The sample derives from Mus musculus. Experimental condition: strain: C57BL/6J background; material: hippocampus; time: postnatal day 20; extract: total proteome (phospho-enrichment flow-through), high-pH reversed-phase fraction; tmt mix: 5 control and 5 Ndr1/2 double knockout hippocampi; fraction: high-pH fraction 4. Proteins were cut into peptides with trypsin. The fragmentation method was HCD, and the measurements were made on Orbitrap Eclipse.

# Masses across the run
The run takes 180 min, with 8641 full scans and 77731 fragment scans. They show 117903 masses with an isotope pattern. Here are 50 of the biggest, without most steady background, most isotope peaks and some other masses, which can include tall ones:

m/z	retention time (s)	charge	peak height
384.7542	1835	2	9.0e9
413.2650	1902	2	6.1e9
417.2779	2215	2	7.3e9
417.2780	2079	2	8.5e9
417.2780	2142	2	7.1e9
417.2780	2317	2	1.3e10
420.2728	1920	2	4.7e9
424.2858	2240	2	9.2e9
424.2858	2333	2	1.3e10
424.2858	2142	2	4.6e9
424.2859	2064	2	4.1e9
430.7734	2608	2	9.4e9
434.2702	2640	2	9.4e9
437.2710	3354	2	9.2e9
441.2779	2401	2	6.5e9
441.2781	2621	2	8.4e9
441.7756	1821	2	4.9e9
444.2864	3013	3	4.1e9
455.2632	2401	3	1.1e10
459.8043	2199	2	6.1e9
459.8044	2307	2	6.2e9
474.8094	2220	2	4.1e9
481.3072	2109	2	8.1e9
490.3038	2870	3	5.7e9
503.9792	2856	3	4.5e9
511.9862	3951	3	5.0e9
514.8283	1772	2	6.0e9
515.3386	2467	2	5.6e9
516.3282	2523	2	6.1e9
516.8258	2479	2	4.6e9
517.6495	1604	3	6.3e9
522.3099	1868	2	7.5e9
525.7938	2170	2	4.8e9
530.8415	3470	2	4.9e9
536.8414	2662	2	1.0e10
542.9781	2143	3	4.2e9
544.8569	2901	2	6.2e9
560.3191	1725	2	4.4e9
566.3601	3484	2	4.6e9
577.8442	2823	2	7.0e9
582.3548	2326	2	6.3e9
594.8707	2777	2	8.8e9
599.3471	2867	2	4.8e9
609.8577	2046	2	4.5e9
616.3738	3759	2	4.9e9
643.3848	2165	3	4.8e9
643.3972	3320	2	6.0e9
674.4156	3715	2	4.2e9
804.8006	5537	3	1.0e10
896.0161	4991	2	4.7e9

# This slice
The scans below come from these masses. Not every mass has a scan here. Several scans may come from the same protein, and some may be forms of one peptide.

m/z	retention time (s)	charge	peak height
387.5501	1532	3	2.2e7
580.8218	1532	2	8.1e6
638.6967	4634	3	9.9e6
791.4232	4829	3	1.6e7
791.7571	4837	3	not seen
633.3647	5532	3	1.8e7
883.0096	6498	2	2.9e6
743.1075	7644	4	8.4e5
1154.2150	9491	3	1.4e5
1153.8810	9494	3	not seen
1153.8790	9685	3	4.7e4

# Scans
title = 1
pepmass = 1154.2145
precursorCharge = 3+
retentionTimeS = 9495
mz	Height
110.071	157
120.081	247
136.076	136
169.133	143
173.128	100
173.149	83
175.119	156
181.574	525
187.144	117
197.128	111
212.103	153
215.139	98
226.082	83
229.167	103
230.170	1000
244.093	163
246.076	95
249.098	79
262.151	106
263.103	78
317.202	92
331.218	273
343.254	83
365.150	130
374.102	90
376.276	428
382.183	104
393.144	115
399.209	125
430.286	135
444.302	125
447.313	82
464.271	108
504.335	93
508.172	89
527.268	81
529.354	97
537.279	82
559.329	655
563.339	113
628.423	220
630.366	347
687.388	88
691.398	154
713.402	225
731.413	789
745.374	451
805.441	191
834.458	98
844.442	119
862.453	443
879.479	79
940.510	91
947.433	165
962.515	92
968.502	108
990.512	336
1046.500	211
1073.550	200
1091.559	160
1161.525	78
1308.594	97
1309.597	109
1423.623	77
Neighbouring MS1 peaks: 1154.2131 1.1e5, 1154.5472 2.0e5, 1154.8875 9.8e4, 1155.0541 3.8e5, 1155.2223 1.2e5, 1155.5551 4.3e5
Best match: [TMT6plex]-TLDATMQTLQDM[Oxidation]LTVEDFDVSDAFQHSR via the M+1 peak
Certainty: near certain
Source protein: SLIT-ROBO Rho GTPase-activating protein 3 (Srgap3, Q812A2)
Annotated peaks:
imm(H)	110.071
imm(F)	120.081
y1	175.119
internal-TL-CO	187.144
internal-TL-H2O	197.128
internal-TL	215.139
cleaved tag	230.170
internal-QD	244.093
y2	262.151
internal-DF	263.103
b1	331.218
y3-NH3	382.183
y3	399.209
b2	444.302
y4	527.268
b3	559.329
b4	630.366
b5-H2O	713.402
b5	731.413
y6	745.374
a6	834.458
b6-H2O	844.442
b6	862.453
y8	947.433
a7	962.515
b7	990.512
y9	1046.500
b8-H2O	1073.550
b8	1091.559
y10	1161.525
y11	1308.594
y11 isotope	1309.597
y12	1423.623

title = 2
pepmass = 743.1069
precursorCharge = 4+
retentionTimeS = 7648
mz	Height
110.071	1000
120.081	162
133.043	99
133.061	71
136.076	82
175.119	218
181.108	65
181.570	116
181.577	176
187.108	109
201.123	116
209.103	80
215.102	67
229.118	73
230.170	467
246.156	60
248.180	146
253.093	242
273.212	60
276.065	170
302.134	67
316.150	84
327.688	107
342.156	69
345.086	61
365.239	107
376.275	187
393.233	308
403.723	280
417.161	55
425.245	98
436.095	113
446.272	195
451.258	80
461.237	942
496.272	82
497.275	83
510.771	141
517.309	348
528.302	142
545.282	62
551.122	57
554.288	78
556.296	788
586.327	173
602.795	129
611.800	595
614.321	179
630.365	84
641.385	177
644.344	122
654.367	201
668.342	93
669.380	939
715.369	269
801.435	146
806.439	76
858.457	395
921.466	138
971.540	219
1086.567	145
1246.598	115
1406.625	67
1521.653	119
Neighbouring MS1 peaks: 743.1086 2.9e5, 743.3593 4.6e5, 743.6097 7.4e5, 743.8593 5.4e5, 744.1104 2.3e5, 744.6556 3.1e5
Best match: [TMT6plex]-YYIHDVSDLIDC[Carbamidomethyl]C[Carbamidomethyl]DLGFHASLAR
Certainty: near certain
Source protein: SLIT-ROBO Rho GTPase-activating protein 3 (Srgap3, Q812A2)
Annotated peaks:
imm(H)	110.071
imm(F)	120.081
imm(C(cam))	133.043
imm(Y)	136.076
y1	175.119
internal-HA-CO	181.108
internal-VS	187.108
internal-SL	201.123
internal-HA	209.103
internal-DV	215.102
internal-DL	229.118
cleaved tag	230.170
y2	246.156
internal-HD	253.093
internal-DC[Carbamidomethyl]	276.065
internal-DVS	302.134
internal-SDL	316.150
y6(2+)	327.688
internal-GFH	342.156
a1	365.239
b1	393.233
b4(2+)	403.723
internal-DVSD	417.161
internal-DC[Carbamidomethyl]C[Carbamidomethyl]	436.095
y4	446.272
b5(2+)	461.237
b6(2+)	510.771
y5	517.309
a2	528.302
b7-H2O(2+)	545.282
internal-DC[Carbamidomethyl]C[Carbamidomethyl]D	551.122
b7(2+)	554.288
b2	556.296
b8-H2O(2+)	602.795
b8(2+)	611.800
a3	641.385
y6	654.367
b9(2+)	668.342
b3	669.380
y7	801.435
b4	806.439
y8	858.457
b5	921.466
y9	971.540
y10	1086.567
y11	1246.598
y12	1406.625
y13	1521.653

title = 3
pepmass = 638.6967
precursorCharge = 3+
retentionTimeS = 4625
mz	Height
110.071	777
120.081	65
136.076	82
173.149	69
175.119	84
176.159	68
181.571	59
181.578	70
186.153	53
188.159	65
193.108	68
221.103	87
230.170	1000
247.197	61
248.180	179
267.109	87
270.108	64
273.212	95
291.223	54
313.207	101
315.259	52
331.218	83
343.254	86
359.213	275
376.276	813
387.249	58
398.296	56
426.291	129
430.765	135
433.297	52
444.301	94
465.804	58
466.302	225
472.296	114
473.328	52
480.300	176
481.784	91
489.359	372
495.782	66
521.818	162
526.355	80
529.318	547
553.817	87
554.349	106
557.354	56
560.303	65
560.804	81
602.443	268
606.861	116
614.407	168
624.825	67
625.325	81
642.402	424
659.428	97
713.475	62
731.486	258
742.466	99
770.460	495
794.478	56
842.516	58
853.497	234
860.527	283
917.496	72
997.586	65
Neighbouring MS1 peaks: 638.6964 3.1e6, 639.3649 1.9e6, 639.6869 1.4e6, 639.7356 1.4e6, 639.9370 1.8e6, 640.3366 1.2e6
Best match: [TMT6plex]-EIGLQM[Oxidation]HEELLK[TMT6plex]
Certainty: near certain
Source protein: SLIT-ROBO Rho GTPase-activating protein 3 (Srgap3, Q812A2)
Annotated peaks:
imm(H)	110.071
cleaved tag	230.170
internal-HE	267.109
a1	331.218
b1	359.213
y1	376.276
y5(2+)	430.765
a2	444.301
b2	472.296
y2	489.359
b3	529.318
y3	602.443
a4	614.407
b4	642.402
y4-H2O	713.475
y4	731.486
a5	742.466
b5	770.460
y5-H2O	842.516
b6-CH4SO	853.497
y5	860.527
b6	917.496
y6	997.586

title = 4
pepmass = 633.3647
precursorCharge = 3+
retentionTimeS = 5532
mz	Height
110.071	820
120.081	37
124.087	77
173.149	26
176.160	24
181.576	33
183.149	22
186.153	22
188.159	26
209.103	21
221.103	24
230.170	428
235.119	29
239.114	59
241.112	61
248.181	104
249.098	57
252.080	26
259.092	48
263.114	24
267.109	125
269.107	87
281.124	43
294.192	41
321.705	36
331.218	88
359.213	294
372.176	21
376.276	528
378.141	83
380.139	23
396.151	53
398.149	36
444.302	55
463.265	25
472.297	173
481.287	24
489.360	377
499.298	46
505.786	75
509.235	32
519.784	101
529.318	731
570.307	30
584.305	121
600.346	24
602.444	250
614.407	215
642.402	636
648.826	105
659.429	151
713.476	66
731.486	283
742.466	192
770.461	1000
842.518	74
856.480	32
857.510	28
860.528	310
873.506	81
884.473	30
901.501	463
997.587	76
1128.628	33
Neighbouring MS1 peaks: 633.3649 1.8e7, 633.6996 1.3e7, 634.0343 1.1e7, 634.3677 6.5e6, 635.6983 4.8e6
Against scan 3, the neutral mass is about 16.00 Da lighter. Recurring here: scan 3's b4, b5, y1, y2, y3, y4, y5 and y6. Moved by the same mass: scan 3's b6 to 901.501.
Best match: [TMT6plex]-EIGLQMHEELLK[TMT6plex]
Certainty: near certain
Source protein: SLIT-ROBO Rho GTPase-activating protein 3 (Srgap3, Q812A2)
Annotated peaks:
imm(H)	110.071
cleaved tag	230.170
internal-HE-CO	239.114
internal-MH-CO	241.112
internal-HE-H2O	249.098
internal-EE	259.092
internal-HE	267.109
internal-MH	269.107
a1	331.218
b1	359.213
internal-EEL	372.176
y1	376.276
internal-HEE-H2O	378.141
internal-MHE-H2O	380.139
internal-HEE	396.151
internal-MHE	398.149
a2	444.302
b2	472.297
y2	489.360
y6(2+)	499.298
internal-HEEL	509.235
b7(2+)	519.784
b3	529.318
b8(2+)	584.305
y3	602.444
a4	614.407
b4	642.402
b9(2+)	648.826
y4-H2O	713.476
y4	731.486
a5	742.466
b5	770.461
y5-H2O	842.518
y5	860.528
a6	873.506
b6-NH3	884.473
b6	901.501
y6	997.587
y7	1128.628

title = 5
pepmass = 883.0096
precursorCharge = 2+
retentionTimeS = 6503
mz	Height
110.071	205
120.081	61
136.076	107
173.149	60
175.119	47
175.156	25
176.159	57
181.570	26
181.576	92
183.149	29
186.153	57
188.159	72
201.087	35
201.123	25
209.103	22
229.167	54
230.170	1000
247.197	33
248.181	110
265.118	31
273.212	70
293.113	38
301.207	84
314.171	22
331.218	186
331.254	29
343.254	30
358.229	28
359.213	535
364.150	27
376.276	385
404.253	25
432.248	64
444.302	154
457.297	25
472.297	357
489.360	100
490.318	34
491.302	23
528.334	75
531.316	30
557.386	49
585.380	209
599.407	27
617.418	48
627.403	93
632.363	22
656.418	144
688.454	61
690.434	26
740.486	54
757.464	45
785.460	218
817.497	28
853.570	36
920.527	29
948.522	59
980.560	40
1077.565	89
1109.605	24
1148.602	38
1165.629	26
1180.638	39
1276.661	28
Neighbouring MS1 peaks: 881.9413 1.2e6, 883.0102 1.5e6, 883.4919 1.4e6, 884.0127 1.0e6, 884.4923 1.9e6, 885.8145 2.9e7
Best match: [TMT6plex]-EIIAEYEAQIK[TMT6plex]
Certainty: near certain
Source protein: SLIT-ROBO Rho GTPase-activating protein 3 (Srgap3, Q812A2)
Annotated peaks:
imm(Y)	136.076
internal-AE	201.087
cleaved tag	230.170
internal-EY-CO	265.118
internal-EY	293.113
internal-IAE	314.171
a1	331.218
b1	359.213
internal-AEY	364.150
y1	376.276
a2	444.302
b2	472.297
y2	489.360
a3	557.386
b3	585.380
y3-H2O	599.407
y3	617.418
b4	656.418
y4	688.454
a5	757.464
b5	785.460
y5	817.497
a6	920.527
b6	948.522
y6	980.560
b7	1077.565
y7	1109.605
b8	1148.602
y8	1180.638
b9	1276.661

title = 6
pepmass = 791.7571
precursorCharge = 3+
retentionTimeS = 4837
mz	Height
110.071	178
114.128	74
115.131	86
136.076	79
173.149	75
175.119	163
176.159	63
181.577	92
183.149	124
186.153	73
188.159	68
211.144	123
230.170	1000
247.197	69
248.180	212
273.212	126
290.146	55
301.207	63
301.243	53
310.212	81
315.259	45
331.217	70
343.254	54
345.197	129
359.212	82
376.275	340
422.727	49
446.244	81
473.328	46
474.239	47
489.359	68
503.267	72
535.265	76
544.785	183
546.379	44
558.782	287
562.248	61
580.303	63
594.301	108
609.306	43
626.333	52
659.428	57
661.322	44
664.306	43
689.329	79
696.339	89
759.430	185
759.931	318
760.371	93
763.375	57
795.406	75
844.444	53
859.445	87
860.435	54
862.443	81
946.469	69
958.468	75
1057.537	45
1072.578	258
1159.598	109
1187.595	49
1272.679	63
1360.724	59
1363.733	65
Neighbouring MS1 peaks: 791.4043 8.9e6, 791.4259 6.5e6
Best match: [TMT6plex]-TRNQDSGQAIPLVVESC[Carbamidomethyl]IR via the M+1 peak
Certainty: near certain
Source protein: a variant or close relative of SLIT-ROBO Rho GTPase-activating protein 3 (Srgap3, Q812A2)
Annotated peaks:
y1	175.119
cleaved tag	230.170
b1	331.217
b5(2+)	422.727
y4	535.265
b8(2+)	558.782
b9(2+)	594.301
y5	664.306
y6	763.375
b5	844.444
y7	862.443
y9	1072.578
a9	1159.598
b9	1187.595

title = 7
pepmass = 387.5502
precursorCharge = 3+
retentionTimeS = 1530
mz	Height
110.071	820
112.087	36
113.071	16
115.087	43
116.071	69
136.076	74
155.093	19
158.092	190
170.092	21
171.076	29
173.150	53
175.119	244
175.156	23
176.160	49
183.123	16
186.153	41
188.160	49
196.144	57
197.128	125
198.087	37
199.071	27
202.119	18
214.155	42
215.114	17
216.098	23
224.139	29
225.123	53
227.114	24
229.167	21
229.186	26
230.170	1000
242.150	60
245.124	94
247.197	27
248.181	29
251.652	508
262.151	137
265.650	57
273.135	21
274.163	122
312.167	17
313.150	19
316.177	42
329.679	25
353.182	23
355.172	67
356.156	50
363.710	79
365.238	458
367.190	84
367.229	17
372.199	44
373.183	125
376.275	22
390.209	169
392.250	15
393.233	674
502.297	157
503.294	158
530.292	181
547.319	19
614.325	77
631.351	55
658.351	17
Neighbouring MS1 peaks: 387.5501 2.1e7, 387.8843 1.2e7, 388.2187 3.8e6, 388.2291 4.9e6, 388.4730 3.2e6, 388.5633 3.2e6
Best match: [TMT6plex]-YHQLQSR
Certainty: near certain
Source protein: SLIT-ROBO Rho GTPase-activating protein 3 (Srgap3, Q812A2)
Annotated peaks:
imm(H)	110.071
imm(R-NH3)	112.087
imm(Y)	136.076
y1-NH3	158.092
y1	175.119
internal-QS-H2O	198.087
internal-QL-CO	214.155
internal-QS	216.098
cleaved tag	230.170
internal-QL	242.150
y2-NH3	245.124
y2	262.151
b2(2+)	265.650
y5(2+)	316.177
b3(2+)	329.679
a1	365.238
y3-H2O	372.199
y3-NH3	373.183
y3	390.209
b1	393.233
a2	502.297
y4	503.294
b2	530.292
y5-NH3	614.325
y5	631.351
b3	658.351

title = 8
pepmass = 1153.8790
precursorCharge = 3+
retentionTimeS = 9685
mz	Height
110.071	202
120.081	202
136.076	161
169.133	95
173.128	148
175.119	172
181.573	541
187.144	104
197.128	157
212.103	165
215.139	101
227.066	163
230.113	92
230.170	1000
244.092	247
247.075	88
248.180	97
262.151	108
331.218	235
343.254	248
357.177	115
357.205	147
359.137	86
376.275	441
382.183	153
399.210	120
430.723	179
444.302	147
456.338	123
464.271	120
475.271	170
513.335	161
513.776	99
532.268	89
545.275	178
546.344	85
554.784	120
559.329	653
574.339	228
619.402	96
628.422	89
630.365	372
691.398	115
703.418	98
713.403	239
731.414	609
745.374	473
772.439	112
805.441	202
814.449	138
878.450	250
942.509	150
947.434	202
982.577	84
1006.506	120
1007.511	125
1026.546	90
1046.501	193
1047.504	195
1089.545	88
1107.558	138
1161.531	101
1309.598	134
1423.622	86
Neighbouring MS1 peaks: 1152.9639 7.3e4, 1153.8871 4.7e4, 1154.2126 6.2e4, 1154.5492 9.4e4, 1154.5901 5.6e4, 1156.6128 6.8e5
Best match: [TMT6plex]-TLDATM[Oxidation]QTLQDMLTVEDFDVSDAFQHSR
Certainty: near certain
Source protein: SLIT-ROBO Rho GTPase-activating protein 3 (Srgap3, Q812A2)
Annotated peaks:
imm(H)	110.071
imm(F)	120.081
y1	175.119
cleaved tag	230.170
y2	262.151
b1	331.218
internal-LQD	357.177
y3-NH3	382.183
y3	399.210
b2	444.302
b3	559.329
b4	630.365
a5	703.418
b5-H2O	713.403
b5	731.414
y6	745.374
b6-CH4SO	814.449
b6	878.450
b7-CH4SO	942.509
y8	947.434
b7	1006.506
b7 isotope	1007.511
y9	1046.501
y9 isotope	1047.504
b8-H2O	1089.545
b8	1107.558
y10	1161.531
y12	1423.622
Probably co-isolated: [TMT6plex]-SGTVPTPLVVGLGAAC[Carbamidomethyl]ELAQQEMEYDHK[TMT6plex] [z=3] - y1 376.275, b3 475.271, y2 513.335, b4 574.339, b6 772.439, b8 982.577

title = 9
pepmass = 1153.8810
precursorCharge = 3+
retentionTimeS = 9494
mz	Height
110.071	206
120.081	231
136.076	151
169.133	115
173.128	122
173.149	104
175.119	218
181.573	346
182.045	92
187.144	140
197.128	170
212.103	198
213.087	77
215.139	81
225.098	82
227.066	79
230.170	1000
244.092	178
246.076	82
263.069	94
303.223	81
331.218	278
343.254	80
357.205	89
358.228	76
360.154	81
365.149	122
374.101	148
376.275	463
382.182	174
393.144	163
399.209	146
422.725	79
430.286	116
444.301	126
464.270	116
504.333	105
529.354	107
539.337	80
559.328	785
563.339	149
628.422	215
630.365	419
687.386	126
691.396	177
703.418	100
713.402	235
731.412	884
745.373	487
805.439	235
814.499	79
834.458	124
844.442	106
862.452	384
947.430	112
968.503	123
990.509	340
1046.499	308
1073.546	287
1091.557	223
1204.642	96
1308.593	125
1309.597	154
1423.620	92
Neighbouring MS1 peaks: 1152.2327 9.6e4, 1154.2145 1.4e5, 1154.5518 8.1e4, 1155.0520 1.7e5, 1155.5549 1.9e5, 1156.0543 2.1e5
Same precursor as scan 8, but 3 min earlier. A modification may sit on another residue here, which would move the fragments between the two sites. Shared peaks include scan 8's b4, b5, y1, y3, y6, y8, y9 and y12.
Best match: [TMT6plex]-TLDATMQTLQDM[Oxidation]LTVEDFDVSDAFQHSR
Certainty: near certain
Source protein: SLIT-ROBO Rho GTPase-activating protein 3 (Srgap3, Q812A2)
Annotated peaks:
imm(H)	110.071
imm(F)	120.081
y1	175.119
internal-TL-CO	187.144
internal-TL-H2O	197.128
internal-TL	215.139
internal-HS	225.098
cleaved tag	230.170
internal-QD	244.092
internal-DM[Oxidation]	263.069
a1	303.223
b1	331.218
y3-NH3	382.182
y3	399.209
b2	444.301
b3	559.328
b4	630.365
a5	703.418
b5-H2O	713.402
b5	731.412
y6	745.373
a6	834.458
b6-H2O	844.442
b6	862.452
y8	947.430
b7	990.509
y9	1046.499
b8-H2O	1073.546
b8	1091.557
b9	1204.642
y11	1308.593
y11 isotope	1309.597
y12	1423.620

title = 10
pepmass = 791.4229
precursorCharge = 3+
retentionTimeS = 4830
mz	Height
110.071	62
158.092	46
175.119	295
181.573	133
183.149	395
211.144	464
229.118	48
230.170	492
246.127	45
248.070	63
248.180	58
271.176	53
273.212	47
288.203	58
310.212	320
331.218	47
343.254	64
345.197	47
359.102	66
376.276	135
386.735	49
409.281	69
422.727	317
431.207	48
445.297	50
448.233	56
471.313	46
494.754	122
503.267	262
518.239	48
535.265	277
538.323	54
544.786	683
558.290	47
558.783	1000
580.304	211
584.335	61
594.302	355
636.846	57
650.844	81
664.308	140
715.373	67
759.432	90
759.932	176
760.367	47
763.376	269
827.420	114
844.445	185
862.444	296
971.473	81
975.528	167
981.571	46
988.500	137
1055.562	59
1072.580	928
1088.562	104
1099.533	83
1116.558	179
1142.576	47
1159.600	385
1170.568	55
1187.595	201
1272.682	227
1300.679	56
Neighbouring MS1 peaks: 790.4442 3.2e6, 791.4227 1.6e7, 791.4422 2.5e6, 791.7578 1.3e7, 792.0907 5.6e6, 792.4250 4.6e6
Best match: [TMT6plex]-TRNQDSGQAIPLVVESC[Carbamidomethyl]IR
Certainty: near certain
Source protein: a variant or close relative of SLIT-ROBO Rho GTPase-activating protein 3 (Srgap3, Q812A2)
Annotated peaks:
y1-NH3	158.092
y1	175.119
internal-IP-CO	183.149
internal-IP	211.144
internal-VE	229.118
cleaved tag	230.170
internal-SC[Carbamidomethyl]	248.070
y2-NH3	271.176
y2	288.203
internal-PLV	310.212
b1	331.218
internal-PLVV	409.281
b5(2+)	422.727
y3-NH3	431.207
y3	448.233
b7(2+)	494.754
y4-NH3	518.239
y4	535.265
internal-PLVVE	538.323
b8(2+)	558.783
b3-NH3	584.335
b9(2+)	594.302
b10(2+)	650.844
y5	664.308
y6	763.376
b5-NH3	827.420
b5	844.445
y7	862.444
b7-NH3	971.473
y8	975.528
b7	988.500
y9-NH3	1055.562
y9	1072.580
a8	1088.562
b8-NH3	1099.533
b8	1116.558
a9	1159.600
b9-NH3	1170.568
b9	1187.595
a10	1272.682
b10	1300.679

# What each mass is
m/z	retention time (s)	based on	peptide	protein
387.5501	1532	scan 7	[TMT6plex]-YHQLQSR	Srgap3
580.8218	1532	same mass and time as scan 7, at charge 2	[TMT6plex]-YHQLQSR	Srgap3
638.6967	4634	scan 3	[TMT6plex]-EIGLQM[Oxidation]HEELLK[TMT6plex]	Srgap3
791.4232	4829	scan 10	[TMT6plex]-TRNQDSGQAIPLVVESC[Carbamidomethyl]IR	a variant or close relative of Srgap3
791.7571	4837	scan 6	[TMT6plex]-TRNQDSGQAIPLVVESC[Carbamidomethyl]IR via the M+1 peak	a variant or close relative of Srgap3
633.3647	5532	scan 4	[TMT6plex]-EIGLQMHEELLK[TMT6plex]	Srgap3
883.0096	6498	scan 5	[TMT6plex]-EIIAEYEAQIK[TMT6plex]	Srgap3
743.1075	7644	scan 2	[TMT6plex]-YYIHDVSDLIDC[Carbamidomethyl]C[Carbamidomethyl]DLGFHASLAR	Srgap3
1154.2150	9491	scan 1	[TMT6plex]-TLDATMQTLQDM[Oxidation]LTVEDFDVSDAFQHSR via the M+1 peak	Srgap3
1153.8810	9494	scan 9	[TMT6plex]-TLDATMQTLQDM[Oxidation]LTVEDFDVSDAFQHSR	Srgap3
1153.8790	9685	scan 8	[TMT6plex]-TLDATM[Oxidation]QTLQDMLTVEDFDVSDAFQHSR	Srgap3

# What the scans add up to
- Scans 1, 2, 3, 4, 5, 6, 7, 8, 9 and 10: 6 peptides of SLIT-ROBO Rho GTPase-activating protein 3 (Srgap3, Q812A2) or of its close relatives.